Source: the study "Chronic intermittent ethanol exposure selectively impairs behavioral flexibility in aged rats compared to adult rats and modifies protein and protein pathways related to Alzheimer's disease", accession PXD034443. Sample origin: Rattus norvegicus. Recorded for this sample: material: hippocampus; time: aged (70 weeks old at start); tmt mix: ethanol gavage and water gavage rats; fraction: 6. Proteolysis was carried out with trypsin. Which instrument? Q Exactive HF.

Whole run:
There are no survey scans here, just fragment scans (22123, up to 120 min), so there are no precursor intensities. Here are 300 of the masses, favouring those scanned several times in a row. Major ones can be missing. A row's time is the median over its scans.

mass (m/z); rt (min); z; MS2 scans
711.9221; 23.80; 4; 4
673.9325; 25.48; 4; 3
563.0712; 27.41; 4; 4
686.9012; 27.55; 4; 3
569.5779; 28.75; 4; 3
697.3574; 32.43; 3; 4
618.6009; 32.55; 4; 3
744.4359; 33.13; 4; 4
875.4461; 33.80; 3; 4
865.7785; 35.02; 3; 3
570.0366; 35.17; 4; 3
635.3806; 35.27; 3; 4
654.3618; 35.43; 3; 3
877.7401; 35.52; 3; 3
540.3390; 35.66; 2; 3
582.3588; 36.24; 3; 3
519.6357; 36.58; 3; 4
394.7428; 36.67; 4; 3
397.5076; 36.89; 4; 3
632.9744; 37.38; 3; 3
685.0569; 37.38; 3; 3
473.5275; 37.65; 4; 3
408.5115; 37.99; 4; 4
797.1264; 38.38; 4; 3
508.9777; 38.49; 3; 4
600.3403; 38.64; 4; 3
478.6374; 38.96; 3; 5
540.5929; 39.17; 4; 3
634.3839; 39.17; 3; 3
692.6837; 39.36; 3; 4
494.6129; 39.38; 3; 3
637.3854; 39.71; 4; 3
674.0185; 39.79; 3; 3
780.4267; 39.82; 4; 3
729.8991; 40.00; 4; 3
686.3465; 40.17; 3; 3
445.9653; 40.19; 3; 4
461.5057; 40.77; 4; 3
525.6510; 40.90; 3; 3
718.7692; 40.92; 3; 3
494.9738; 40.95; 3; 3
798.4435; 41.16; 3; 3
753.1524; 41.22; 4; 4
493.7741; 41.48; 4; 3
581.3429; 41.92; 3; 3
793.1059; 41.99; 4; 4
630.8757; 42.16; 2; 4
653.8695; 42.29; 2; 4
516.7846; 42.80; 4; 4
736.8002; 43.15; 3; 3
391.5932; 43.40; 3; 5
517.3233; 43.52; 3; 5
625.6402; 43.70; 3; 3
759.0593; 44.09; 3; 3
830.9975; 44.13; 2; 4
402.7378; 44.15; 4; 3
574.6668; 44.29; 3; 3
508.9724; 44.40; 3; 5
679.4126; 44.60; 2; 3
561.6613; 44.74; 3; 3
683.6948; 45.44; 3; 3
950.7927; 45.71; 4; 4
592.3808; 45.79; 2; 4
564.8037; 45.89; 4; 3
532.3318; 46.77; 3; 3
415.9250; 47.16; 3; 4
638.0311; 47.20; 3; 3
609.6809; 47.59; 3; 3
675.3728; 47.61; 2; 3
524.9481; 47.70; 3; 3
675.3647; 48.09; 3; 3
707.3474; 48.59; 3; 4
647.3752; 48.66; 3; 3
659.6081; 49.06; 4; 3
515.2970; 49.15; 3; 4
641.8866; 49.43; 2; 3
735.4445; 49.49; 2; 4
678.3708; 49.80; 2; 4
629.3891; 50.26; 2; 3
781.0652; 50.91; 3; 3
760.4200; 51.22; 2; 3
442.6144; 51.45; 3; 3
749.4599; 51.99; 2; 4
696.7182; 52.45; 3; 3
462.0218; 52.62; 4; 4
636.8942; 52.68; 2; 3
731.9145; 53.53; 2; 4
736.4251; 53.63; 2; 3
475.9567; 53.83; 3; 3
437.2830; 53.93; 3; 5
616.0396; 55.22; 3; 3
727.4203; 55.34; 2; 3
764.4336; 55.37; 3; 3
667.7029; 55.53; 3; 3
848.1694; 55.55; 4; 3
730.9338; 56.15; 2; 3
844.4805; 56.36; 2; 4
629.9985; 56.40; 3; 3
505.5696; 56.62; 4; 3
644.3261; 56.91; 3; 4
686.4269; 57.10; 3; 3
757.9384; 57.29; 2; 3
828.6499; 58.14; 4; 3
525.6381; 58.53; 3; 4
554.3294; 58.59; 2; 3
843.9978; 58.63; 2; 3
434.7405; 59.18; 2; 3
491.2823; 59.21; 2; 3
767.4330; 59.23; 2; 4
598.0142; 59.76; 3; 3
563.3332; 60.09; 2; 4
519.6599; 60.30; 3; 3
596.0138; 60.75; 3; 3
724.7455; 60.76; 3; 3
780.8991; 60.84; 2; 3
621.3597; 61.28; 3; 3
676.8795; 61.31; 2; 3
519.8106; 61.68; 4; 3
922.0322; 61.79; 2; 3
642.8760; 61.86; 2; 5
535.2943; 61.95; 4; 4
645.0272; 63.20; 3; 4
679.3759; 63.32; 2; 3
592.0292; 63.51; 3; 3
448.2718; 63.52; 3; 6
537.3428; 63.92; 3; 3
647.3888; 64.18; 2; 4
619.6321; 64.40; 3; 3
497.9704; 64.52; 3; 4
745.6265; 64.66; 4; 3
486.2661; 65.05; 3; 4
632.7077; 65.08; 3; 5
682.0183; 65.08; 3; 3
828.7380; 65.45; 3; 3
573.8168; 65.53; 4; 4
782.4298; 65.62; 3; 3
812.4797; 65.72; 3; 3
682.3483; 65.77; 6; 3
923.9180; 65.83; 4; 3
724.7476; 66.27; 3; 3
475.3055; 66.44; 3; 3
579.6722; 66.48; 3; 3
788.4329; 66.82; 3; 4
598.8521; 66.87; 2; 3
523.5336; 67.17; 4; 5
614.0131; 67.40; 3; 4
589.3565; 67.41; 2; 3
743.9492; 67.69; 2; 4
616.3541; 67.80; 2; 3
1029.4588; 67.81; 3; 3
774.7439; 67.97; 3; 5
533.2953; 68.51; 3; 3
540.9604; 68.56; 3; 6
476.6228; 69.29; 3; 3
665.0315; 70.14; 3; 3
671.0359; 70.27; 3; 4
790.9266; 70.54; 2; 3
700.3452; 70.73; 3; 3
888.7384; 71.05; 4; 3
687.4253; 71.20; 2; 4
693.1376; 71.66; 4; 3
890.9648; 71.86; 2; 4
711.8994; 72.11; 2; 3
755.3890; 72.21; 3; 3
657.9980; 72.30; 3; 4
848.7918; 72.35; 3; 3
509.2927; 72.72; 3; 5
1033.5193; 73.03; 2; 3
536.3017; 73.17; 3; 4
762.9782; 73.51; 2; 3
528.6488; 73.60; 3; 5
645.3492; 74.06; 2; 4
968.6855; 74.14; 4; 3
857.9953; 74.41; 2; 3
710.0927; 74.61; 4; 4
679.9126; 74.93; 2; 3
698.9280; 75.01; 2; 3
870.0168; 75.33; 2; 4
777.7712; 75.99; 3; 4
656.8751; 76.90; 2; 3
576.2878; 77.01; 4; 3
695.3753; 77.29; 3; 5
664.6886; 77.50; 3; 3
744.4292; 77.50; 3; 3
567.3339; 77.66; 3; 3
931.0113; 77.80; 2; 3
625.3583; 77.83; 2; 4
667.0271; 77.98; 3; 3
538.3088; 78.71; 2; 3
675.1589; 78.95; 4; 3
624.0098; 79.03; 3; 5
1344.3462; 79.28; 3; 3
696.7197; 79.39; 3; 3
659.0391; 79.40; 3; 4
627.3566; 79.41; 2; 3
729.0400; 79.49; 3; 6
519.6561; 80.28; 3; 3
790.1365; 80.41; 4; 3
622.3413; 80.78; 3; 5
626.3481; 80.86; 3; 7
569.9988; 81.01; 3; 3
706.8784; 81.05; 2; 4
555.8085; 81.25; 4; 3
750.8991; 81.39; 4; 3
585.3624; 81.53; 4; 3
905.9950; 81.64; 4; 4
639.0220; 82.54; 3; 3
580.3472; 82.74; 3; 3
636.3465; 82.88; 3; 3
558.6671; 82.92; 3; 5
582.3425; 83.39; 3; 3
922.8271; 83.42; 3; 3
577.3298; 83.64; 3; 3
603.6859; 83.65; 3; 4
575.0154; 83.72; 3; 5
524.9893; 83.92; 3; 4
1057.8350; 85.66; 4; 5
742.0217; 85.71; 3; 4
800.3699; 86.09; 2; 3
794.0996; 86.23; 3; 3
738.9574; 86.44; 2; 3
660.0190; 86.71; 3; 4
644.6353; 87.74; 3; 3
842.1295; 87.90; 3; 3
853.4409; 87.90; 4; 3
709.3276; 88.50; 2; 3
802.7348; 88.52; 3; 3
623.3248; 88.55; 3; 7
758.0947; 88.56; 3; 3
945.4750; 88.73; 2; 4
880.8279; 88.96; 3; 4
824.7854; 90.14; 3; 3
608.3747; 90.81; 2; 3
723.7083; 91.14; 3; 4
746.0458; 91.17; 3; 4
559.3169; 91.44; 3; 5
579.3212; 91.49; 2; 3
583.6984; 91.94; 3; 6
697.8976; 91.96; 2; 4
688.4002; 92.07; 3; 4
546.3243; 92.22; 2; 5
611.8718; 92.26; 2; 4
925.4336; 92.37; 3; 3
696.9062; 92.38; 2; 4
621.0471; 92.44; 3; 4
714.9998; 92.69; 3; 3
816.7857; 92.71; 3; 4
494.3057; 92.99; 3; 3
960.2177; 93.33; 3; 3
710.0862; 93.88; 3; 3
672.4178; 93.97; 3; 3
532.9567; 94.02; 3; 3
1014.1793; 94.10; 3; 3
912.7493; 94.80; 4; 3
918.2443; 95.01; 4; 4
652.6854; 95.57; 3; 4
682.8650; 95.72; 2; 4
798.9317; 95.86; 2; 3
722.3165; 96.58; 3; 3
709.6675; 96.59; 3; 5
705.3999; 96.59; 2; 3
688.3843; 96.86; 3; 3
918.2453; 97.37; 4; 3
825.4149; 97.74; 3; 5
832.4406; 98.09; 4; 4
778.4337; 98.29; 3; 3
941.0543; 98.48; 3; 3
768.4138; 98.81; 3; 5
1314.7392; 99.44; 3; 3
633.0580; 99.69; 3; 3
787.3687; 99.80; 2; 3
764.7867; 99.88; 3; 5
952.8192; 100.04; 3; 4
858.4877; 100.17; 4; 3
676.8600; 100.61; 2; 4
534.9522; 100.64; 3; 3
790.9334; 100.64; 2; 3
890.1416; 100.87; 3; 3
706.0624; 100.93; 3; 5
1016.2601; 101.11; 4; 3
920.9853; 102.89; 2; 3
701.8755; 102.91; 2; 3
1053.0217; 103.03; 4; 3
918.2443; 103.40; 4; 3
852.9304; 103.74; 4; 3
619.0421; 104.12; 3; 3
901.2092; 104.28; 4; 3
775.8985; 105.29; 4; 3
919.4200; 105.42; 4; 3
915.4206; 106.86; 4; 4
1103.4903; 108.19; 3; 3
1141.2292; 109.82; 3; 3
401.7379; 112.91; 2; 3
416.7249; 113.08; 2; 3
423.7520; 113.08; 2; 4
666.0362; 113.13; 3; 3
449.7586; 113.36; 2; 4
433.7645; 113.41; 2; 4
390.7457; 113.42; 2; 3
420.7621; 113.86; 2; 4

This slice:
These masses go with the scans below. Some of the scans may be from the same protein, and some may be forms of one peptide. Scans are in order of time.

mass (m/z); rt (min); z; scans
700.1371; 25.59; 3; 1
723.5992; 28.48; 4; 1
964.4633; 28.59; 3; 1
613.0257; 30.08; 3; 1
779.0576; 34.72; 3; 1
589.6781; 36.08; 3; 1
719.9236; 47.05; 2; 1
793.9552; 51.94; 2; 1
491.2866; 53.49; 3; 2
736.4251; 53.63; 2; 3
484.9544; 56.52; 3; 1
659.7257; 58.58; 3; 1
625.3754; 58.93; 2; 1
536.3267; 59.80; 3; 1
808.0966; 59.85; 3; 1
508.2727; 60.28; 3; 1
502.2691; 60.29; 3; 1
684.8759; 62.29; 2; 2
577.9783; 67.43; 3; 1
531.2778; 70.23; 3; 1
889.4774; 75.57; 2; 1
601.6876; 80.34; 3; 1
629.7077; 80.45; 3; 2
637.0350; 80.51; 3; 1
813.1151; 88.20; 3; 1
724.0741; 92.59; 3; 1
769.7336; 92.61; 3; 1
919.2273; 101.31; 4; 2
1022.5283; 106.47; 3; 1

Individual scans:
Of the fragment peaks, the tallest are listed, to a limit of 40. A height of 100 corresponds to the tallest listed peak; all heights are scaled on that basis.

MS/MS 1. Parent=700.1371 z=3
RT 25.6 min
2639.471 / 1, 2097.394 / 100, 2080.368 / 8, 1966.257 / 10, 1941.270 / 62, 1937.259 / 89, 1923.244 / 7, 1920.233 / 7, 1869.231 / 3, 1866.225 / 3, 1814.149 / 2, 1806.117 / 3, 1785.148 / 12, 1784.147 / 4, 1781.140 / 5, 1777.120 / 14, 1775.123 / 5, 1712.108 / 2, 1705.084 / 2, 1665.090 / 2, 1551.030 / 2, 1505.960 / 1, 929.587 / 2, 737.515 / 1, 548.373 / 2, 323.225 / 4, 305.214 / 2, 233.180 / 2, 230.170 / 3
Interpreted peaks: [(305.21, "intact tag"), (548.37, "y2"), (737.52, "b1"), (929.59, "y5"), (1551.03, "b5")]
Match: [TMTpro]-K[TMTpro]K[TMTpro]PQRPK[TMTpro]
P(correct): 0.90
Other possibilities: nothing close

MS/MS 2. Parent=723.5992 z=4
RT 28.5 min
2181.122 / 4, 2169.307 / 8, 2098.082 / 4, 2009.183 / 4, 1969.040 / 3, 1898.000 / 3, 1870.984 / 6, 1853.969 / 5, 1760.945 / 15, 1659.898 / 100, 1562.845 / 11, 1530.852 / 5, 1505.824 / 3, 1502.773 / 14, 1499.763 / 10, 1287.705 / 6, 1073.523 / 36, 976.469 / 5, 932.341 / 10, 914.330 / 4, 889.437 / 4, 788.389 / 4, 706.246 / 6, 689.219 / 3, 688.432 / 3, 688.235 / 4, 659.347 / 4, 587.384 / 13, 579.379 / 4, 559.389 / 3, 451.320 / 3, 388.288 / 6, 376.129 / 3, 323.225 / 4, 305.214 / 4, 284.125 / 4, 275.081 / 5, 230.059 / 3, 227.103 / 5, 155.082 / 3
Interpreted peaks: [(155.08, "GP internal"), (227.10, "PE internal"), (275.08, "b2"), (284.13, "EGP internal"), (305.21, "intact tag"), (376.13, "b3"), (587.38, "PGK[TMTpro] internal"), (659.35, "y6"), (688.24, "b7-H2O"), (688.43, "TPGK[TMTpro] internal"), (689.22, "b7-NH3"), (706.25, "b7"), (788.39, "y7"), (889.44, "y8"), (914.33, "b9-H2O"), (932.34, "b9"), (976.47, "y9"), (1073.52, "y10"), (1505.82, "y11"), (1562.85, "y12"), (1659.90, "y13"), (1760.95, "y14"), (1870.98, "y15-H2O")]
Match: C[Carbamidomethyl]NTGSEGPEAQTPGK[TMTpro]PSTETQPGTR
P(correct): 0.99
Other possibilities: nothing close

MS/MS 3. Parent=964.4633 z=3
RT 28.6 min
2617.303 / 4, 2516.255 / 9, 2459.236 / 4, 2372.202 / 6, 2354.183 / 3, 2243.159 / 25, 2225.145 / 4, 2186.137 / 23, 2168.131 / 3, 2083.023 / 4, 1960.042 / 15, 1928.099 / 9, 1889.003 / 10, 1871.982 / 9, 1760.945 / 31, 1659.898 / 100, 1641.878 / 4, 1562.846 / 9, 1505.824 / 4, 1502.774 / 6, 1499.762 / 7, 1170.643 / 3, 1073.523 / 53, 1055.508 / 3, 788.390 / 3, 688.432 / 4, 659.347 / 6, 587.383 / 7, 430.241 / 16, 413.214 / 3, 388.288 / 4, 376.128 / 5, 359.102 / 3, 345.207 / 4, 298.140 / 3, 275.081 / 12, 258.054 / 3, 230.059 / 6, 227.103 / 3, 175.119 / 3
The same neutral mass as scan 2, at another charge and at about the same time. Shared peaks include that scan's b3, y6, y7, y10, y11, y12, y13 and y14.
Interpreted peaks: [(175.12, "y1"), (227.10, "PE internal"), (258.05, "b2-NH3"), (275.08, "b2"), (298.14, "PEA internal"), (359.10, "b3-NH3"), (376.13, "b3"), (413.21, "y4-NH3"), (430.24, "y4"), (587.38, "PGK[TMTpro] internal"), (659.35, "y6"), (688.43, "TPGK[TMTpro] internal"), (788.39, "y7"), (1055.51, "y10-H2O"), (1073.52, "y10"), (1505.82, "y11"), (1562.85, "y12"), (1641.88, "y13-H2O"), (1659.90, "y13"), (1760.95, "y14"), (1871.98, "y15-NH3"), (1889.00, "y15"), (1960.04, "y16"), (2168.13, "y18-H2O"), (2186.14, "y18"), (2225.15, "y19-H2O"), (2243.16, "y19"), (2354.18, "y20-H2O"), (2372.20, "y20"), (2459.24, "y21"), (2516.26, "y22"), (2617.30, "y23")]
Match: C[Carbamidomethyl]NTGSEGPEAQTPGK[TMTpro]PSTETQPGTR
P(correct): 0.99
Other possibilities: nothing close

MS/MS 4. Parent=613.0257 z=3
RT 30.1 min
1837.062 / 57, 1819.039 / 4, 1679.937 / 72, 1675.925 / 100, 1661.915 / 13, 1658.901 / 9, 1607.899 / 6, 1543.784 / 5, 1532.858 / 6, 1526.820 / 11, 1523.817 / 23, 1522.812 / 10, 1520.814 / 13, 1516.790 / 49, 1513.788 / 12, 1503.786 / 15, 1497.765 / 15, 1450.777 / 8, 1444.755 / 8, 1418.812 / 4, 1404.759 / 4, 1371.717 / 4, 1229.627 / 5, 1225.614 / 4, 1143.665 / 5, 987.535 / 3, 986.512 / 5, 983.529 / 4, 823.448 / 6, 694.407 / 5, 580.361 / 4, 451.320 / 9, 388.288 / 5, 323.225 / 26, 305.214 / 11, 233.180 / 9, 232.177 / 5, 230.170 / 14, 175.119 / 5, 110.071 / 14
Interpreted peaks: [(305.21, "intact tag"), (451.32, "y1"), (580.36, "y2"), (694.41, "y3"), (823.45, "y4"), (986.51, "y5"), (1143.67, "b4"), (1418.81, "y6"), (1837.06, "p")]
Match: [TMTpro]-NK[TMTpro]YENEK[TMTpro]
P(correct): 0.90
Other possibilities: nothing close

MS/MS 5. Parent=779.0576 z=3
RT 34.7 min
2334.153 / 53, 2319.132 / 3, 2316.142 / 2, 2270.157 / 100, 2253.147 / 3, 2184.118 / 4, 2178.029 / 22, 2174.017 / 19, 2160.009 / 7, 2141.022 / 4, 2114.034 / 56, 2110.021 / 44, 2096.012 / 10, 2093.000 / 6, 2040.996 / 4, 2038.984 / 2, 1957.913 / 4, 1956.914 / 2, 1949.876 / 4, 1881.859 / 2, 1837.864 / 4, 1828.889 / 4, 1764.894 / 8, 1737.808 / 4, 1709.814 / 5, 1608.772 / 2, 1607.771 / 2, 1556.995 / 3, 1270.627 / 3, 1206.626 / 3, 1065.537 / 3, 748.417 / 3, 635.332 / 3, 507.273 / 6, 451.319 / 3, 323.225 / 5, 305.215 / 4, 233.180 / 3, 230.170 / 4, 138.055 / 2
Interpreted peaks: [(305.22, "intact tag"), (451.32, "y1"), (507.27, "b2"), (635.33, "b4"), (748.42, "b5"), (1065.54, "b8"), (1206.63, "y7-CH4SO"), (1270.63, "y7"), (1608.77, "b12"), (1709.81, "a13"), (1737.81, "b13"), (1764.89, "y13-CH4SO"), (1828.89, "y13")]
Match: [TMTpro]-SN[Deamidated]GALSTEEREEEM[Oxidation]K[TMTpro]
P(correct): 0.80
Other possibilities: nothing close

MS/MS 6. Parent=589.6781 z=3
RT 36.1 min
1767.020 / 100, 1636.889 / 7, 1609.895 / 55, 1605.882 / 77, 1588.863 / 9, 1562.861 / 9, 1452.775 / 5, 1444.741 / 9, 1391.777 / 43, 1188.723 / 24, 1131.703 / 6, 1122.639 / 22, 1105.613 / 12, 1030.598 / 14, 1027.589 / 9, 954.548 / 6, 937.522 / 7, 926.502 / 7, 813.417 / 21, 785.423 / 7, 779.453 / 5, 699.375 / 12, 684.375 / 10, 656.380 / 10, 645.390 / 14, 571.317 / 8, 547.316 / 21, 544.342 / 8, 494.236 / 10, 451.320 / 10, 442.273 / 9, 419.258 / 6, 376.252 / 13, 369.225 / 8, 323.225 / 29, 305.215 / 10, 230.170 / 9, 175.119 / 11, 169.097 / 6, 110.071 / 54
Interpreted peaks: [(175.12, "y1"), (305.22, "intact tag"), (369.23, "y3"), (376.25, "b1"), (544.34, "b3"), (645.39, "b4"), (779.45, "y7-NH3"), (937.52, "y9-NH3"), (954.55, "y9"), (1105.61, "y11-NH3"), (1122.64, "y11"), (1391.78, "y14"), (1767.02, "p")]
Match: [TMTpro]-APATPASATLGRPPR
P(correct): 0.90
Other possibilities: nothing close

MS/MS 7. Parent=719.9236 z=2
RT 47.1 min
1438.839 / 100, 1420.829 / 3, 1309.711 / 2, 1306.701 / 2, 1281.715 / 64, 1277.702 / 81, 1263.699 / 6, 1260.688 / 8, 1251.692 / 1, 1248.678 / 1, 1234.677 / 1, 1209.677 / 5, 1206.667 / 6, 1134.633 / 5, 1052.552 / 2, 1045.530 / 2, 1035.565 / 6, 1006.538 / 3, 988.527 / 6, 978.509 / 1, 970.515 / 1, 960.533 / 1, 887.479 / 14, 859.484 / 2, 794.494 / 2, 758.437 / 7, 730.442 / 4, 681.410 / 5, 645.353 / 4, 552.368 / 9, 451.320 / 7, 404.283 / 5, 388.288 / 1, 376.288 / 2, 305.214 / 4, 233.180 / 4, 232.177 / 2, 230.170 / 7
Interpreted peaks: [(305.21, "intact tag"), (376.29, "a1"), (404.28, "b1"), (451.32, "y1"), (552.37, "y2"), (681.41, "y3"), (730.44, "a4"), (758.44, "b4"), (859.48, "a5"), (887.48, "b5"), (960.53, "a6"), (970.52, "b6-H2O"), (988.53, "b6"), (1035.57, "y6"), (1438.84, "p")]
Match: [TMTpro]-VQEPETK[TMTpro]
P(correct): 0.85
Other possibilities: nothing close

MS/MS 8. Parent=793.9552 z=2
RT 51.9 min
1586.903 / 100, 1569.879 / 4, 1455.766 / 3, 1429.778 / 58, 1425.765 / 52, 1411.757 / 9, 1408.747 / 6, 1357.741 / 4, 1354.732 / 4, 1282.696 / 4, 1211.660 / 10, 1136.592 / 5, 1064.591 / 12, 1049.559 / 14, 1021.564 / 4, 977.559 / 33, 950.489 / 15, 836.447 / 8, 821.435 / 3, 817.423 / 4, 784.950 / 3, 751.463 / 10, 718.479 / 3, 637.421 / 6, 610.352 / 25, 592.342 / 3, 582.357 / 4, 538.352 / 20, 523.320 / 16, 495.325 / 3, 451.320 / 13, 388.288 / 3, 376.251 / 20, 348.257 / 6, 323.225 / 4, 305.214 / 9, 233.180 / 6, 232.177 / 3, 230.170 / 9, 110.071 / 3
Interpreted peaks: [(305.21, "intact tag"), (348.26, "a1"), (376.25, "b1"), (451.32, "y1"), (495.33, "a2"), (523.32, "b2"), (538.35, "y2"), (582.36, "a3"), (592.34, "b3-H2O"), (610.35, "b3"), (637.42, "y3"), (751.46, "y4"), (784.95, "p-H2O²⁺"), (836.45, "b5"), (950.49, "b6"), (977.56, "y6"), (1021.56, "a7"), (1049.56, "b7"), (1064.59, "y7"), (1136.59, "b8"), (1211.66, "y8"), (1586.90, "p")]
Match: [TMTpro]-AFSPENVSK[TMTpro]
P(correct): 0.99
Other possibilities: nothing close

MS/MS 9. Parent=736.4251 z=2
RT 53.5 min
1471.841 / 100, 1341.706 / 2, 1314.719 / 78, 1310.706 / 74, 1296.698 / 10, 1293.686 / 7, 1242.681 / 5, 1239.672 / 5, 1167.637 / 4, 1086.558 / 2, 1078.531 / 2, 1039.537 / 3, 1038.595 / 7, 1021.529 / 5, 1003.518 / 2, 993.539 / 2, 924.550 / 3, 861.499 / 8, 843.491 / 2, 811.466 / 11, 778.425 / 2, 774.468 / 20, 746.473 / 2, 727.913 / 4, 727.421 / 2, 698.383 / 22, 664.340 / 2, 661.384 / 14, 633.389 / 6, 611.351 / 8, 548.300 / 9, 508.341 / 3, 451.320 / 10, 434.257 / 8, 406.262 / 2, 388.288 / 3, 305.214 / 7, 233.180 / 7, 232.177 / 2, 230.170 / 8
Interpreted peaks: [(305.21, "intact tag"), (406.26, "a1"), (434.26, "b1"), (451.32, "y1"), (548.30, "b2"), (611.35, "y2"), (633.39, "a3"), (661.38, "b3"), (698.38, "y3"), (727.42, "p-H2O²⁺"), (727.91, "p-NH3²⁺"), (746.47, "a4"), (774.47, "b4"), (811.47, "y4"), (843.49, "b5-H2O"), (861.50, "b5"), (924.55, "y5"), (993.54, "a6"), (1003.52, "b6-H2O"), (1021.53, "b6"), (1038.60, "y6"), (1471.84, "p")]
Match: [TMTpro]-ENLLSC[Carbamidomethyl]K[TMTpro]
P(correct): 0.99
Other possibilities: nothing close

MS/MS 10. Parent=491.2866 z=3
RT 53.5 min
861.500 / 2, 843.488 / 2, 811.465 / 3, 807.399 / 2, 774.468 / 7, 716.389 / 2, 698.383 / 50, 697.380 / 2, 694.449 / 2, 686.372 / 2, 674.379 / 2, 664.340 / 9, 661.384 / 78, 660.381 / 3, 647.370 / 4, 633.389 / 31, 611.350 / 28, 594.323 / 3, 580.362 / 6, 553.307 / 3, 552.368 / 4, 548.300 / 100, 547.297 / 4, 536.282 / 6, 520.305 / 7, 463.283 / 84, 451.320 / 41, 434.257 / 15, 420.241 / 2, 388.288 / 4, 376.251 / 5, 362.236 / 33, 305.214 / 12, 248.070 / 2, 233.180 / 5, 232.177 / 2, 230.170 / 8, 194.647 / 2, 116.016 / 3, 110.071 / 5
Same neutral mass as scan 9, in a different charge state and at about the same time. Shared peaks include scan 9's b2, b3, b4, b5, y1, y2, y3 and y4.
Interpreted peaks: [(248.07, "SC[Carbamidomethyl] internal"), (305.21, "intact tag"), (434.26, "b1"), (451.32, "y1"), (520.31, "a2"), (548.30, "b2"), (594.32, "y2-NH3"), (611.35, "y2"), (633.39, "a3"), (661.38, "b3"), (698.38, "y3"), (774.47, "b4"), (811.47, "y4"), (843.49, "b5-H2O"), (861.50, "b5")]
Match: [TMTpro]-ENLLSC[Carbamidomethyl]K[TMTpro]
P(correct): 0.99
Other possibilities: nothing close

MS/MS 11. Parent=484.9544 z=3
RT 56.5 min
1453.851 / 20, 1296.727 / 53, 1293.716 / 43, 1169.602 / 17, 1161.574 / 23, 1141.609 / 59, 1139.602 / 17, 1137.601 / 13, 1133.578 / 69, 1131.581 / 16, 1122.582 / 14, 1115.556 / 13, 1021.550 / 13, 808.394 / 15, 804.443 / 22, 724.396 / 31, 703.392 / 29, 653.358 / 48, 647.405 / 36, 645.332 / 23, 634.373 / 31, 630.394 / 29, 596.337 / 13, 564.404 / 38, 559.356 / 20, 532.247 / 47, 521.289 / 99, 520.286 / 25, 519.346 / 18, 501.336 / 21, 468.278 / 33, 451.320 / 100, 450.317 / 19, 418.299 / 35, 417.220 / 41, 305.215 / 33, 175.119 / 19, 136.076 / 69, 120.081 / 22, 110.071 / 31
Interpreted peaks: [(136.08, "immonium Y"), (175.12, "y1"), (305.22, "intact tag"), (468.28, "b1"), (559.36, "y5"), (596.34, "b2"), (630.39, "y6"), (653.36, "b3"), (724.40, "b4")]
Match: [TMTpro]-YQGAVATVIAR
P(correct): 0.99
Other possibilities: nothing close

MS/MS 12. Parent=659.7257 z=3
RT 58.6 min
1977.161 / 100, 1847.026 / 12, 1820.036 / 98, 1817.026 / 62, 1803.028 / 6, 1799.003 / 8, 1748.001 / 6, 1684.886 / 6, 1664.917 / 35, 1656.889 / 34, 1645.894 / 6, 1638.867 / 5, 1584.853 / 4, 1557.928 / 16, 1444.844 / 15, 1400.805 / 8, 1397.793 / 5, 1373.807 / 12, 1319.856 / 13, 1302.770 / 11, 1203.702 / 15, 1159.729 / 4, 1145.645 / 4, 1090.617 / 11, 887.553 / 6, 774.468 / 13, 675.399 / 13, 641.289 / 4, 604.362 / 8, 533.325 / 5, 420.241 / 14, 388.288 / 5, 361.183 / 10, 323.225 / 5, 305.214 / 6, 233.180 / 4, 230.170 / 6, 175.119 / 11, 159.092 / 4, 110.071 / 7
Interpreted peaks: [(175.12, "y1"), (305.21, "intact tag"), (361.18, "y3"), (420.24, "b1"), (533.33, "b2"), (604.36, "b3"), (641.29, "y6-NH3"), (675.40, "b4"), (774.47, "b5"), (887.55, "b6"), (1090.62, "y7"), (1203.70, "y8"), (1302.77, "y9"), (1319.86, "b7"), (1373.81, "y10"), (1444.84, "y11"), (1557.93, "y12"), (1977.16, "p")]
Match: [TMTpro]-DIAAVIK[TMTpro]PAEGER
P(correct): 0.99
Other possibilities: nothing close

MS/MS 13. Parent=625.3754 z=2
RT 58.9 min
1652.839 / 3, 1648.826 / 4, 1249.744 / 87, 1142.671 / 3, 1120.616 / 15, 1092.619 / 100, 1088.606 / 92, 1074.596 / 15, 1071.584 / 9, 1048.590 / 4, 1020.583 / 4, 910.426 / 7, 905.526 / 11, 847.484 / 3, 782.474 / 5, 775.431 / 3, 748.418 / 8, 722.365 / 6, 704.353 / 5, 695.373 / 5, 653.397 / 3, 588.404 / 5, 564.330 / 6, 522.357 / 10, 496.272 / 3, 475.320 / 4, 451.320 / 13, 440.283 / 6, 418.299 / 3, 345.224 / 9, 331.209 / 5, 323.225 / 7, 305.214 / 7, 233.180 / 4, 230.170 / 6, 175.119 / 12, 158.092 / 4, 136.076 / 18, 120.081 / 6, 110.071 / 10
Interpreted peaks: [(158.09, "y1-NH3"), (175.12, "y1"), (305.21, "intact tag"), (345.22, "y3"), (475.32, "b2"), (588.40, "b3"), (775.43, "y7"), (905.53, "b6"), (1249.74, "p")]
Match: [TMTpro]-GLLSTEIGR
P(correct): 0.90
Other possibilities: nothing close

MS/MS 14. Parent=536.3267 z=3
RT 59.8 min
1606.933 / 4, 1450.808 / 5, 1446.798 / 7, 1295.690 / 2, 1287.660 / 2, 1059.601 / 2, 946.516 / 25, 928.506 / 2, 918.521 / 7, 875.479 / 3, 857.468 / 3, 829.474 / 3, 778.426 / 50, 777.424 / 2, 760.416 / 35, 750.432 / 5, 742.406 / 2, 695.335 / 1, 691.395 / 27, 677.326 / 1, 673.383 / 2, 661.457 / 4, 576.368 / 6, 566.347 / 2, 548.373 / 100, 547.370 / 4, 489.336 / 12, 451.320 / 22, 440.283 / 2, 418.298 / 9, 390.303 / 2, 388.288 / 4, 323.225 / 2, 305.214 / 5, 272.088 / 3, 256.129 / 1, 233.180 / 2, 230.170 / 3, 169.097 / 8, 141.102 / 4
Interpreted peaks: [(141.10, "PA-CO internal"), (169.10, "PA internal"), (256.13, "SPA internal"), (305.21, "intact tag"), (390.30, "a1"), (418.30, "b1"), (451.32, "y1"), (489.34, "b2"), (548.37, "y2"), (576.37, "b3"), (661.46, "y3"), (673.38, "b4-H2O"), (691.40, "b4"), (750.43, "a5"), (760.42, "b5-H2O"), (778.43, "b5"), (857.47, "b6-H2O"), (875.48, "b6"), (918.52, "a7"), (928.51, "b7-H2O"), (946.52, "b7"), (1059.60, "b8")]
Match: [TMTpro]-LASDSPALPK[TMTpro]
P(correct): 0.99
Other possibilities: nothing close

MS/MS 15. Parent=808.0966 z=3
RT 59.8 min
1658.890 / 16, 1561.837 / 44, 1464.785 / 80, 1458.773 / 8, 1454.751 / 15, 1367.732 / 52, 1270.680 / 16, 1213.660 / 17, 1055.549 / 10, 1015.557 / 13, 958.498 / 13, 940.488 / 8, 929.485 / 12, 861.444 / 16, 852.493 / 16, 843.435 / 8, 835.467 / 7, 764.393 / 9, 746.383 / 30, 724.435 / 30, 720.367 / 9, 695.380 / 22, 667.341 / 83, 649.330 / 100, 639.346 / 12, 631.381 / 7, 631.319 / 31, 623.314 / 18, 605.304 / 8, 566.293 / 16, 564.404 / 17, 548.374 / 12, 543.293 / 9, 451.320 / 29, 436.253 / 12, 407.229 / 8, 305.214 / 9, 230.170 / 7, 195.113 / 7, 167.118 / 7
Interpreted peaks: [(167.12, "PP-CO internal"), (195.11, "PP internal"), (305.21, "intact tag"), (451.32, "y1"), (543.29, "PPPPPG internal"), (564.40, "y2"), (566.29, "b2"), (639.35, "a3"), (649.33, "b3-H2O"), (667.34, "b3"), (724.44, "y3"), (746.38, "b4-H2O"), (764.39, "b4"), (835.47, "y4-NH3"), (843.44, "b5-H2O"), (852.49, "y4"), (861.44, "b5"), (940.49, "b6-H2O"), (958.50, "b6"), (1015.56, "y5"), (1055.55, "b7"), (1213.66, "y7"), (1270.68, "y8"), (1367.73, "y9"), (1464.79, "y10"), (1561.84, "y11"), (1658.89, "y12")]
Match: [TMTpro]-C[Carbamidomethyl]TTPPPPPGPTYQC[Carbamidomethyl]LK[TMTpro]
P(correct): 0.99
Other possibilities: nothing close

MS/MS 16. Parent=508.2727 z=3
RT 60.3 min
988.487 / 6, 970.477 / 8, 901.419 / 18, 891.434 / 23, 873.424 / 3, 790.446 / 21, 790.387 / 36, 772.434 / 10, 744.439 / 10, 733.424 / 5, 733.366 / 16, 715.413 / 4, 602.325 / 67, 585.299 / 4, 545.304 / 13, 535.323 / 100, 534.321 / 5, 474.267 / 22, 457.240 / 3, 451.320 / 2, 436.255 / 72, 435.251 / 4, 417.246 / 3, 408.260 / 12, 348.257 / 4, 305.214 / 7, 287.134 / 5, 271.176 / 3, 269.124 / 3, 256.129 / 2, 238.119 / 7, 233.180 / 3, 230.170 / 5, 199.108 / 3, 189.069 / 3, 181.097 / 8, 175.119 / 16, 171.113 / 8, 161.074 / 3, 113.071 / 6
Interpreted peaks: [(161.07, "GM-CO internal"), (171.11, "GL internal"), (175.12, "y1"), (181.10, "PT-H2O internal"), (189.07, "GM internal"), (199.11, "PT internal"), (238.12, "PTG-H2O internal"), (256.13, "PTG internal"), (287.13, "y2-NH3"), (305.21, "intact tag"), (408.26, "a1"), (417.25, "y3"), (436.26, "b1"), (457.24, "y4-NH3"), (474.27, "y4"), (535.32, "b2"), (545.30, "y5"), (585.30, "y6-NH3"), (602.33, "y6"), (715.41, "b4-H2O"), (733.37, "y7"), (733.42, "b4"), (772.43, "b5-H2O"), (790.39, "y8"), (790.45, "b5"), (873.42, "y9-H2O"), (891.43, "y9"), (970.48, "y10-H2O"), (988.49, "y10")]
Match: [TMTpro]-MVPTGMGAGLER
P(correct): 0.99
Other possibilities: nothing close

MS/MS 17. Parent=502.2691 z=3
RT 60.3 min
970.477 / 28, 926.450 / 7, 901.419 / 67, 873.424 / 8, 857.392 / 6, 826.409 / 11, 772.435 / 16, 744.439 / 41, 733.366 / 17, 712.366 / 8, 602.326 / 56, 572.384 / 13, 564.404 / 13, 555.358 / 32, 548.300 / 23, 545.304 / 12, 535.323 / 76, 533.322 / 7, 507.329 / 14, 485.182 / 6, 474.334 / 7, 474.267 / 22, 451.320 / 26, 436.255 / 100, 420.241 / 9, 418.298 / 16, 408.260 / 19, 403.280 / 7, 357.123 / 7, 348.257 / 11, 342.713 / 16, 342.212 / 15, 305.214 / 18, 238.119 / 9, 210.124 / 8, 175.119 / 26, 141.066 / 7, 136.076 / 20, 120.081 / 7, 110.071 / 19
Relative to scan 16, this peptide measures about 18.01 Da lighter. The peaks in common include that scan's b1, b2, y1, y4, y5, y6 and y7. Shifted by that mass: scan 16's b5 to 772.44, y9 to 873.42, y10 to 970.48.
Interpreted peaks: [(141.07, "T[Dehydrated]G internal"), (175.12, "y1"), (238.12, "PT[Dehydrated]G internal"), (305.21, "intact tag"), (408.26, "a1"), (436.26, "b1"), (474.27, "y4"), (507.33, "a2"), (535.32, "b2"), (545.30, "y5"), (602.33, "y6"), (733.37, "y7"), (744.44, "a5"), (772.44, "b5"), (873.42, "y9"), (970.48, "y10")]
Match: [TMTpro]-MVPT[Dehydrated]GMGAGLER
P(correct): 0.85
Other possibilities: nothing close

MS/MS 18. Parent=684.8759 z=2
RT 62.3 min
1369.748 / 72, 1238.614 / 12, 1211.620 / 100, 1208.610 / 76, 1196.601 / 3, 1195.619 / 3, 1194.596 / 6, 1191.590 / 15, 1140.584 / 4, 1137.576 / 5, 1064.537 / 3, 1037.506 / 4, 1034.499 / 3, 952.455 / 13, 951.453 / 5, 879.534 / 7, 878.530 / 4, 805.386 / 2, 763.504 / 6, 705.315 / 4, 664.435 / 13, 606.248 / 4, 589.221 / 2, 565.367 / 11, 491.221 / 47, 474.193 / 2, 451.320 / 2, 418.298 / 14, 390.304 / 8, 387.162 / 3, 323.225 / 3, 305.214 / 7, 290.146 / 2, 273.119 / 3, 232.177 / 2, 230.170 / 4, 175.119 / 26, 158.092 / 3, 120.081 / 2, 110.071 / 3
Interpreted peaks: [(120.08, "immonium F"), (158.09, "y1-NH3"), (175.12, "y1"), (273.12, "y2-NH3"), (290.15, "y2"), (305.21, "intact tag"), (387.16, "y3-NH3"), (390.30, "a1"), (418.30, "b1"), (474.19, "y4-NH3"), (491.22, "y4"), (565.37, "b2"), (589.22, "y5-NH3"), (606.25, "y5"), (664.44, "b3"), (705.32, "y6"), (763.50, "b4"), (878.53, "b5"), (951.45, "y8")]
Match: [TMTpro]-IFVVDSNDR
P(correct): 0.99
Other possibilities: nothing close

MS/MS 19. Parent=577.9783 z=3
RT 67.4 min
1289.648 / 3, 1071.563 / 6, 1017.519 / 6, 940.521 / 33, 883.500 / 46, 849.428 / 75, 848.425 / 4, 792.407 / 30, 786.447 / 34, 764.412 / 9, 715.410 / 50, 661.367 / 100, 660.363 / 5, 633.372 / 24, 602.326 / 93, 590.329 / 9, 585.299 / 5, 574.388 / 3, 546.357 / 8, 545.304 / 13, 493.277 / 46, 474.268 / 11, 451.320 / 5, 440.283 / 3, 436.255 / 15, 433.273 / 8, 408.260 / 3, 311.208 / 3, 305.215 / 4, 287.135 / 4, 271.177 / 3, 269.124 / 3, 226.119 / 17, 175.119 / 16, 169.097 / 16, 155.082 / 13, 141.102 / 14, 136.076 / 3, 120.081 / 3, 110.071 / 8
Interpreted peaks: [(141.10, "PA-CO internal"), (155.08, "GP internal"), (169.10, "PA internal"), (175.12, "y1"), (226.12, "GPA internal"), (287.14, "y2-NH3"), (305.22, "intact tag"), (408.26, "a1"), (436.26, "b1"), (474.27, "y4"), (493.28, "b2"), (545.30, "y5"), (585.30, "y6-NH3"), (590.33, "b3"), (602.33, "y6"), (633.37, "a4"), (661.37, "b4"), (715.41, "y7"), (764.41, "a5"), (786.45, "y8"), (792.41, "b5"), (849.43, "b6"), (883.50, "y9"), (940.52, "y10"), (1017.52, "b8"), (1071.56, "y11")]
Match: [TMTpro]-MGPAMGPALGAGIER
P(correct): 0.99
Other possibilities: nothing close

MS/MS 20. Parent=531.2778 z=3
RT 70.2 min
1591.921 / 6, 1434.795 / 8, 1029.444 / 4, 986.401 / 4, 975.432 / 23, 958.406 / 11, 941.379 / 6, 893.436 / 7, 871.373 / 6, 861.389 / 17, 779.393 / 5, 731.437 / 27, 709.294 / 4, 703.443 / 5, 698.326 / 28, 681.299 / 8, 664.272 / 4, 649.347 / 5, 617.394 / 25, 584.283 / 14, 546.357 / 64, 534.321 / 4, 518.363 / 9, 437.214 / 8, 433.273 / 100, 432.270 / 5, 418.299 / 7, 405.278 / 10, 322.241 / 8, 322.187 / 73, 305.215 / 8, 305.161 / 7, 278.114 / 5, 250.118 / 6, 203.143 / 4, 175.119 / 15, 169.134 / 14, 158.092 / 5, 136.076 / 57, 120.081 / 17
Interpreted peaks: [(120.08, "immonium F"), (136.08, "immonium Y"), (158.09, "y1-NH3"), (175.12, "y1"), (250.12, "NY-CO internal"), (278.11, "NY internal"), (305.16, "y2-NH3"), (305.22, "intact tag"), (322.19, "y2"), (405.28, "a1"), (433.27, "b1"), (437.21, "y3"), (518.36, "a2"), (546.36, "b2"), (584.28, "y4"), (617.39, "b3"), (681.30, "y5-NH3"), (698.33, "y5"), (703.44, "a4"), (731.44, "b4"), (861.39, "y6"), (958.41, "y7-NH3"), (975.43, "y7"), (1029.44, "y8-NH3")]
Match: [TMTpro]-QLANYNFDFR
P(correct): 0.99
Other possibilities: nothing close

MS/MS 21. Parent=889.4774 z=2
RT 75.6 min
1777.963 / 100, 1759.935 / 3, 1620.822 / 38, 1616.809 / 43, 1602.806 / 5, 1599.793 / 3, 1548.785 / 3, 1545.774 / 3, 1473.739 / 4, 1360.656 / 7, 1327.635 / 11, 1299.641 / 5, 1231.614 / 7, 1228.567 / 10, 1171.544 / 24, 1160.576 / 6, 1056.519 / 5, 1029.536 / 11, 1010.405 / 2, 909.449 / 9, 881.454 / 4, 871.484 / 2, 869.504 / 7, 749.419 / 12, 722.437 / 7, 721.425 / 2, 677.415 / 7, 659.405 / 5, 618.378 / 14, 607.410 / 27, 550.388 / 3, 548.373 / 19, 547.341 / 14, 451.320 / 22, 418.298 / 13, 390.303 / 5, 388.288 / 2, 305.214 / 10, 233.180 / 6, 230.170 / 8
Interpreted peaks: [(305.21, "intact tag"), (390.30, "a1"), (418.30, "b1"), (451.32, "y1"), (547.34, "b2"), (550.39, "y2"), (607.41, "y3"), (618.38, "b3"), (721.43, "a4"), (722.44, "y4"), (749.42, "b4"), (869.50, "y5"), (881.45, "a5"), (909.45, "b5"), (1029.54, "y6"), (1056.52, "b6"), (1160.58, "y7"), (1171.54, "b7"), (1228.57, "b8"), (1231.61, "y8"), (1299.64, "a9"), (1327.64, "b9"), (1360.66, "y9")]
Match: [TMTpro]-LEAMC[Carbamidomethyl]FDGVK[TMTpro]
P(correct): 0.99
Other possibilities: nothing close

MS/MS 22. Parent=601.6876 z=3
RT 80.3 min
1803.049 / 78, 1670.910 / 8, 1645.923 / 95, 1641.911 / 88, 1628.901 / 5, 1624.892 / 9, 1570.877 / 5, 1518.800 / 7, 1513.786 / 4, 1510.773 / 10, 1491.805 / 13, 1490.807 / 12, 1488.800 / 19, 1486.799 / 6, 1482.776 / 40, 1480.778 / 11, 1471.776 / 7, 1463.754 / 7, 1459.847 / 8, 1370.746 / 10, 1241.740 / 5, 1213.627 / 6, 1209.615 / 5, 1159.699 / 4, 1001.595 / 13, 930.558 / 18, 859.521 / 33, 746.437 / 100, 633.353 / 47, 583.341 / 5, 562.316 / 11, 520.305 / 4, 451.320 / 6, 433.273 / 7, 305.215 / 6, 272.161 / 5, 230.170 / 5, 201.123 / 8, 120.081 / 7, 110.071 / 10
Interpreted peaks: [(272.16, "AIS internal"), (305.22, "intact tag"), (433.27, "b1"), (451.32, "y1"), (520.31, "y7-H2O²⁺"), (562.32, "b2"), (633.35, "b3"), (746.44, "b4"), (859.52, "b5"), (930.56, "b6"), (1001.60, "b7"), (1241.74, "y9"), (1803.05, "p")]
Match: [TMTpro]-QEALLAAISEK[TMTpro] with a sodium ion in place of a proton (+21.982 Da) (unlocalised)
P(correct): 0.90
Other possibilities: nothing close

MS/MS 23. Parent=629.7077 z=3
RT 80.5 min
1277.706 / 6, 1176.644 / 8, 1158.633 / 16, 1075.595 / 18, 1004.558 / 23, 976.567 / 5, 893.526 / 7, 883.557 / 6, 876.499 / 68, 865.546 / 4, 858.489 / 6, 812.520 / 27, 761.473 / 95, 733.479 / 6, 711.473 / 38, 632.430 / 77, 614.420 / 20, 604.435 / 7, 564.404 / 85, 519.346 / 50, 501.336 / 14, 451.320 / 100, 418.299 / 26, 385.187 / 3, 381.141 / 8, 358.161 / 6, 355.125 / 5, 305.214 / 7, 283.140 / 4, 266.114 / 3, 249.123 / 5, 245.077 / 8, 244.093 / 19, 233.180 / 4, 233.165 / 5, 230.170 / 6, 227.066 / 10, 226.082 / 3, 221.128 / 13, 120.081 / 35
Interpreted peaks: [(120.08, "immonium F"), (221.13, "TF-CO internal"), (227.07, "ED-H2O internal"), (244.09, "DQ internal"), (245.08, "ED internal"), (249.12, "TF internal"), (305.21, "intact tag"), (358.16, "LED internal"), (418.30, "b1"), (451.32, "y1"), (501.34, "b2-H2O"), (519.35, "b2"), (564.40, "y2"), (604.44, "a3"), (614.42, "b3-H2O"), (632.43, "b3"), (711.47, "y3"), (733.48, "a4"), (761.47, "b4"), (812.52, "y4"), (858.49, "b5-H2O"), (865.55, "y5-H2O"), (876.50, "b5"), (883.56, "y5"), (976.57, "a6"), (1004.56, "b6"), (1075.60, "b7"), (1158.63, "b8-H2O"), (1176.64, "b8")]
Match: [TMTpro]-LTLEDQATFIK[TMTpro]
P(correct): 0.99
Other possibilities: nothing close

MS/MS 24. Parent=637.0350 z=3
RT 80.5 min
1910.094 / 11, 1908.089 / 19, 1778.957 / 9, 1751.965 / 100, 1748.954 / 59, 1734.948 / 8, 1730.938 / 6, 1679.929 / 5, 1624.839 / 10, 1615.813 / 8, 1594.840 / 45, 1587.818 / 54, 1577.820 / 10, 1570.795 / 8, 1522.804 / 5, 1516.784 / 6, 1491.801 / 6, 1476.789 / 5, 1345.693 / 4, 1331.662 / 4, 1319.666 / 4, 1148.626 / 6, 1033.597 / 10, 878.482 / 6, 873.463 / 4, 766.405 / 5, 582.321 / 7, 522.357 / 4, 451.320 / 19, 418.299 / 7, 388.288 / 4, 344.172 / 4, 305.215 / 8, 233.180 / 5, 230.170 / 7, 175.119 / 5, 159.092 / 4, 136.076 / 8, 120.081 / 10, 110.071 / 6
Interpreted peaks: [(120.08, "immonium F"), (305.22, "intact tag"), (418.30, "b1"), (451.32, "y1"), (1148.63, "y7"), (1345.69, "b9"), (1491.80, "y10")]
Match: [TMTpro]-LTLEDQATFIK[TMTpro] with a sodium ion in place of a proton (+21.982 Da); the site is not settled
P(correct): 0.30
Other possibilities: nothing close

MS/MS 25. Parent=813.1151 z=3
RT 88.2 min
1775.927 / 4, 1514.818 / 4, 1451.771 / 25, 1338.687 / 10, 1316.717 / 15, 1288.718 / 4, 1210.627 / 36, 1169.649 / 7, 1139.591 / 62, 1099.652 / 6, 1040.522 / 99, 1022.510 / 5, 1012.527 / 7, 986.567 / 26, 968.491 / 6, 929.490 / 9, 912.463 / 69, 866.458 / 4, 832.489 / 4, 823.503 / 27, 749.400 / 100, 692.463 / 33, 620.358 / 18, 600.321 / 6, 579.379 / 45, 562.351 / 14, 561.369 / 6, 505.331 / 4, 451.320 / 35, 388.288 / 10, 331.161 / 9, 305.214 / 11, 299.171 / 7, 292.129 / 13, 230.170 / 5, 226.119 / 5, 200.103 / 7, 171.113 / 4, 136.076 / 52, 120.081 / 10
Interpreted peaks: [(136.08, "immonium Y"), (171.11, "VA internal"), (200.10, "AQ internal"), (292.13, "YQ internal"), (299.17, "QVA internal"), (305.21, "intact tag"), (451.32, "y1"), (505.33, "b2"), (561.37, "y2-H2O"), (562.35, "y2-NH3"), (579.38, "y2"), (620.36, "b3"), (692.46, "y3"), (749.40, "b4"), (823.50, "y4"), (912.46, "b5"), (986.57, "y5"), (1012.53, "a6"), (1022.51, "b6-H2O"), (1040.52, "b6"), (1099.65, "y6"), (1139.59, "b7"), (1210.63, "b8"), (1338.69, "b9"), (1451.77, "b10")]
Match: [TMTpro]-SLDEYQVAQLYMIQK[TMTpro]
P(correct): 0.99
Other possibilities: nothing close

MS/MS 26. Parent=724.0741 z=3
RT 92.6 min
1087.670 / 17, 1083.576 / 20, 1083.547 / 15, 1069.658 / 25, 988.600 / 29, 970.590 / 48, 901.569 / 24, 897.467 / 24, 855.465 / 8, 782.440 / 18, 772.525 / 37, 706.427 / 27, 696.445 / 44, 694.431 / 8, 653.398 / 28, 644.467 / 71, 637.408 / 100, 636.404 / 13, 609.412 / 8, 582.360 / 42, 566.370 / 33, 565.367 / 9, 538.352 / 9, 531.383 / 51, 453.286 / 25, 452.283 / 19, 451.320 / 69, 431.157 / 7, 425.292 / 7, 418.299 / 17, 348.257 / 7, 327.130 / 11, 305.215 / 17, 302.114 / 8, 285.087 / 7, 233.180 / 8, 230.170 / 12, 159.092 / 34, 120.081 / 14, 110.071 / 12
Interpreted peaks: [(159.09, "immonium W"), (302.11, "WD internal"), (305.22, "intact tag"), (418.30, "b1"), (431.16, "WDE internal"), (451.32, "y1"), (531.38, "b2"), (582.36, "y2"), (644.47, "b3"), (653.40, "y3"), (772.53, "b4"), (782.44, "y4"), (897.47, "y5"), (901.57, "b5"), (970.59, "b6-H2O"), (988.60, "b6"), (1069.66, "b7-H2O"), (1083.55, "y6"), (1087.67, "b7")]
Match: [TMTpro]-LLIQESVWDEAMK[TMTpro]
P(correct): 0.99
Other possibilities: nothing close

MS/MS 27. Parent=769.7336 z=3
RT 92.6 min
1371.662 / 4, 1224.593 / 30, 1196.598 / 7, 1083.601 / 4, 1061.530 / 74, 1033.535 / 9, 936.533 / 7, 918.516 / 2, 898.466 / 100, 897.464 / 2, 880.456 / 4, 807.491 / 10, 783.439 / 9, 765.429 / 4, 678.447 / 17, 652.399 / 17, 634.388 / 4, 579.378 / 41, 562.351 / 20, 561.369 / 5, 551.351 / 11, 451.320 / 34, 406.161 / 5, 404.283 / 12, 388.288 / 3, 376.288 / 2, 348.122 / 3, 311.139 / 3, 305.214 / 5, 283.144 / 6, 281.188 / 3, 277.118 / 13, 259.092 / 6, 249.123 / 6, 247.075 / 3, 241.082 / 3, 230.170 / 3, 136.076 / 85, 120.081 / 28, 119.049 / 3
Interpreted peaks: [(120.08, "immonium F"), (136.08, "immonium Y"), (241.08, "EE-H2O internal"), (247.08, "MD internal"), (249.12, "FT internal"), (259.09, "EE internal"), (277.12, "FE internal"), (283.14, "YF-CO internal"), (305.21, "intact tag"), (311.14, "YF internal"), (348.12, "TMD internal"), (376.29, "a1"), (404.28, "b1"), (406.16, "FEE internal"), (451.32, "y1"), (551.35, "b2"), (561.37, "y2-H2O"), (562.35, "y2-NH3"), (579.38, "y2"), (634.39, "b3-H2O"), (652.40, "b3"), (678.45, "y3"), (765.43, "b4-H2O"), (783.44, "b4"), (807.49, "y4"), (880.46, "b5-H2O"), (898.47, "b5"), (918.52, "y5-H2O"), (936.53, "y5"), (1033.54, "a6"), (1061.53, "b6"), (1083.60, "y6"), (1196.60, "a7"), (1224.59, "b7"), (1371.66, "b8")]
Match: [TMTpro]-VFTMDYYFEEVQK[TMTpro]
P(correct): 0.99
Other possibilities: nothing close

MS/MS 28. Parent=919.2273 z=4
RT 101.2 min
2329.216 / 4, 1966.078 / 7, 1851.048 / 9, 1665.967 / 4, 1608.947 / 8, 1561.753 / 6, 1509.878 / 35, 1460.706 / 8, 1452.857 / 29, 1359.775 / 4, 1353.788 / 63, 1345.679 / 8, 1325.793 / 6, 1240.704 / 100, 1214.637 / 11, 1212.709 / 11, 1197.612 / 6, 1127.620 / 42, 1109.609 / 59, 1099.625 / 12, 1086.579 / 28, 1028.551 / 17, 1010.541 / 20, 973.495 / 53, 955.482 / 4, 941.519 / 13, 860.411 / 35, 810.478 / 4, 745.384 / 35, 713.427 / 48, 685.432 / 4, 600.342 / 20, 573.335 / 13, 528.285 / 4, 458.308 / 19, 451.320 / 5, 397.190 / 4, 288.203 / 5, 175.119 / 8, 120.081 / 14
Interpreted peaks: [(120.08, "immonium F"), (175.12, "y1"), (288.20, "y2"), (458.31, "y4"), (528.29, "PMSVI internal"), (573.34, "y5"), (600.34, "b3"), (685.43, "a4"), (713.43, "b4"), (745.38, "y7"), (810.48, "b5"), (860.41, "y8"), (941.52, "b6"), (955.48, "y9-H2O"), (973.50, "y9"), (1010.54, "b7-H2O"), (1028.55, "b7"), (1086.58, "y10"), (1099.63, "a8"), (1109.61, "b8-H2O"), (1127.62, "b8"), (1197.61, "y11-NH3"), (1212.71, "a9"), (1214.64, "y11"), (1240.70, "b9"), (1325.79, "a10"), (1345.68, "y12"), (1353.79, "b10"), (1452.86, "b11"), (1460.71, "y13"), (1509.88, "b12"), (1561.75, "y14"), (1608.95, "b13"), (1665.97, "b14"), (1851.05, "b16"), (1966.08, "b17"), (2329.22, "b20")]
Match: [TMTpro]-ASHLPMSVIIVGVGNADFTDMQILDGDDGILR
P(correct): 0.99
Other possibilities: nothing close

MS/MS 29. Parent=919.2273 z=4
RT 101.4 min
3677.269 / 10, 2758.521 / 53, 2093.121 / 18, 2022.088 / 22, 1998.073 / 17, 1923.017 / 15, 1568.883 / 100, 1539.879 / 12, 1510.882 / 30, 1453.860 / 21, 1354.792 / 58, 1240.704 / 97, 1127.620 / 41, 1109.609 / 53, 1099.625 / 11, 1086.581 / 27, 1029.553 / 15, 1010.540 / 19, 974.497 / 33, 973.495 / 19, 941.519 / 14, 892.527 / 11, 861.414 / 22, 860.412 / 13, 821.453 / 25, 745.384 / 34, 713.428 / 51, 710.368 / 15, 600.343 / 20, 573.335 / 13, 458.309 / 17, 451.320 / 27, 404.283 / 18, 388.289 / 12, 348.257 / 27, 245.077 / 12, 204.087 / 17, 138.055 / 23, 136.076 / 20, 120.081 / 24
The same precursor as scan 28 and at about the same time. Shared peaks include scan 28's b8, b9, y4, y5, y7, y8, y9 and y10.
Interpreted peaks: [(120.08, "immonium F"), (348.26, "a1"), (458.31, "y4"), (573.34, "y5"), (600.34, "b3"), (713.43, "b4"), (745.38, "y7"), (860.41, "y8"), (941.52, "b6"), (973.50, "y9"), (1010.54, "b7-H2O"), (1086.58, "y10"), (1099.63, "a8"), (1109.61, "b8-H2O"), (1127.62, "b8"), (1240.70, "b9")]
Match: [TMTpro]-ASHLPMSVIIVGVGNADFTDMQILDGDDGILR
P(correct): 0.90
Other possibilities: nothing close

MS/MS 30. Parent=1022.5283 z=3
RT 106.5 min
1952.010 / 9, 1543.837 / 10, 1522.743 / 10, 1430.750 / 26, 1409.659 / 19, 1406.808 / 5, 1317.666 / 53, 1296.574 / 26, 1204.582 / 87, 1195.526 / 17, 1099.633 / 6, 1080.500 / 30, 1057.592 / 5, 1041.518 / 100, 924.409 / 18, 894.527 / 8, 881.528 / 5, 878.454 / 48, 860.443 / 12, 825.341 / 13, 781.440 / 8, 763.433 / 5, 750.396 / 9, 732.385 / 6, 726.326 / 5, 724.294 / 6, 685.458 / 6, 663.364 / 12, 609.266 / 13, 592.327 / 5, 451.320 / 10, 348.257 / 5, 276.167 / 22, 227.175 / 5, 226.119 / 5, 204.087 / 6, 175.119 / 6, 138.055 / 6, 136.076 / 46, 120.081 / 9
Interpreted peaks: [(136.08, "immonium Y"), (175.12, "y1"), (227.18, "IL internal"), (276.17, "y2"), (592.33, "b3"), (609.27, "y5"), (663.36, "b4"), (724.29, "y6"), (732.39, "b5-H2O"), (750.40, "b5"), (825.34, "y7"), (860.44, "b6-H2O"), (878.45, "b6"), (924.41, "y8"), (1041.52, "b7"), (1080.50, "y10"), (1195.53, "y11"), (1204.58, "b8"), (1296.57, "y12"), (1317.67, "b9"), (1409.66, "y13"), (1430.75, "b10"), (1522.74, "y14"), (1543.84, "b11")]
Match: [TMTpro]-TGEASQYYILLILTDGVVTDMSDTR
P(correct): 0.99
Other possibilities: nothing close

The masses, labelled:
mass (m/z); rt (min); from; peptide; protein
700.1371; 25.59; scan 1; [TMTpro]-K[TMTpro]K[TMTpro]PQRPK[TMTpro]; Exoc4
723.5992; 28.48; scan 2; C[Carbamidomethyl]NTGSEGPEAQTPGK[TMTpro]PSTETQPGTR; Pitpnm1
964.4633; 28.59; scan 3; C[Carbamidomethyl]NTGSEGPEAQTPGK[TMTpro]PSTETQPGTR; Pitpnm1
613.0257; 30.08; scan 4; [TMTpro]-NK[TMTpro]YENEK[TMTpro]; Bicd1
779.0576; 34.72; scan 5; [TMTpro]-SN[Deamidated]GALSTEEREEEM[Oxidation]K[TMTpro] (uncertain); Erc1, if the peptide is right
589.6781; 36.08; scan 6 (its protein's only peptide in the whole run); [TMTpro]-APATPASATLGRPPR; Abi3 (rests on one peptide)
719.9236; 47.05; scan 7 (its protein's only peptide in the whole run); [TMTpro]-VQEPETK[TMTpro]; Ehbp1l1 (rests on one peptide)
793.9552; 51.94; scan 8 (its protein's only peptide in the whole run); [TMTpro]-AFSPENVSK[TMTpro]; Adcyap1r1 (rests on one peptide)
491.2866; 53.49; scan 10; [TMTpro]-ENLLSC[Carbamidomethyl]K[TMTpro]; Exoc4
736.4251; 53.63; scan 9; [TMTpro]-ENLLSC[Carbamidomethyl]K[TMTpro]; Exoc4
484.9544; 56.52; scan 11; [TMTpro]-YQGAVATVIAR; Pitpnm1
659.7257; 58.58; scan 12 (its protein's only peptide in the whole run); [TMTpro]-DIAAVIK[TMTpro]PAEGER; Rpap3 (rests on one peptide)
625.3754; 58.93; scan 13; [TMTpro]-GLLSTEIGR; a variant or close relative of Bicd1
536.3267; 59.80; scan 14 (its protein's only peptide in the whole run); [TMTpro]-LASDSPALPK[TMTpro]; Psmd9 (rests on one peptide)
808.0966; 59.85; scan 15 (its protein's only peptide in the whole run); [TMTpro]-C[Carbamidomethyl]TTPPPPPGPTYQC[Carbamidomethyl]LK[TMTpro]; Plg (rests on one peptide)
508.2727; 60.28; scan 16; [TMTpro]-MVPTGMGAGLER; Hnrnpm
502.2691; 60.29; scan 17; [TMTpro]-MVPT[Dehydrated]GMGAGLER; Hnrnpm
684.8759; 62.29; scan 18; [TMTpro]-IFVVDSNDR; Arf1 (or a close relative)
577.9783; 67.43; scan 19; [TMTpro]-MGPAMGPALGAGIER; Hnrnpm
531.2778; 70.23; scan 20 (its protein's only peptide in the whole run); [TMTpro]-QLANYNFDFR; Abhd16a (rests on one peptide)
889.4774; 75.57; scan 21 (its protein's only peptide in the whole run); [TMTpro]-LEAMC[Carbamidomethyl]FDGVK[TMTpro]; Eif1ax (rests on one peptide)
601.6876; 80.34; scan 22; [TMTpro]-QEALLAAISEK[TMTpro] with a sodium ion in place of a proton (+21.982 Da); the site is not settled; Erc1 (or a close relative)
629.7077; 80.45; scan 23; [TMTpro]-LTLEDQATFIK[TMTpro]; Dag1
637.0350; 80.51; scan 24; [TMTpro]-LTLEDQATFIK[TMTpro] plus a sodium ion in place of a proton (+21.982 Da), site not determined (only a guess); Dag1, if the peptide is right
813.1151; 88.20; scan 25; [TMTpro]-SLDEYQVAQLYMIQK[TMTpro]; Pitpnm1
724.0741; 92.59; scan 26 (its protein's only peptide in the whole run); [TMTpro]-LLIQESVWDEAMK[TMTpro]; Aldh16a1 (rests on one peptide)
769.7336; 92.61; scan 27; [TMTpro]-VFTMDYYFEEVQK[TMTpro]; Cpne7
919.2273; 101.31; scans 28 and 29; [TMTpro]-ASHLPMSVIIVGVGNADFTDMQILDGDDGILR; Cpne7
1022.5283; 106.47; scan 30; [TMTpro]-TGEASQYYILLILTDGVVTDMSDTR; Cpne7

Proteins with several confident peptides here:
- Scans 1, 9 and 10: 2 peptides of Exocyst complex component 4 (Exoc4, Q62824). These scans cover residues 95-101 and 433-439 of its 975 residues.
- Scans 2, 3, 11 and 25: 3 peptides of Membrane-associated phosphatidylinositol transfer protein 1 (Pitpnm1, Q5U2N3). These scans cover residues 13-27, 259-283 and 528-538 of its 1242 residues.
- Scans 4 and 13: 2 peptides of BICD cargo adaptor 1 (Bicd1, A0A8I5ZKI9) or of its close relatives.
- Scans 16, 17 and 19: 2 peptides of Heterogeneous nuclear ribonucleoprotein M (Hnrnpm, Q62826). These scans cover residues 492-503 and 552-566 of its 690 residues.
- Scans 27, 28, 29 and 30: 3 peptides of Copine-7 (Cpne7, H1UBN0). These scans cover residues 74-86, 428-452 and 458-489 of its 556 residues.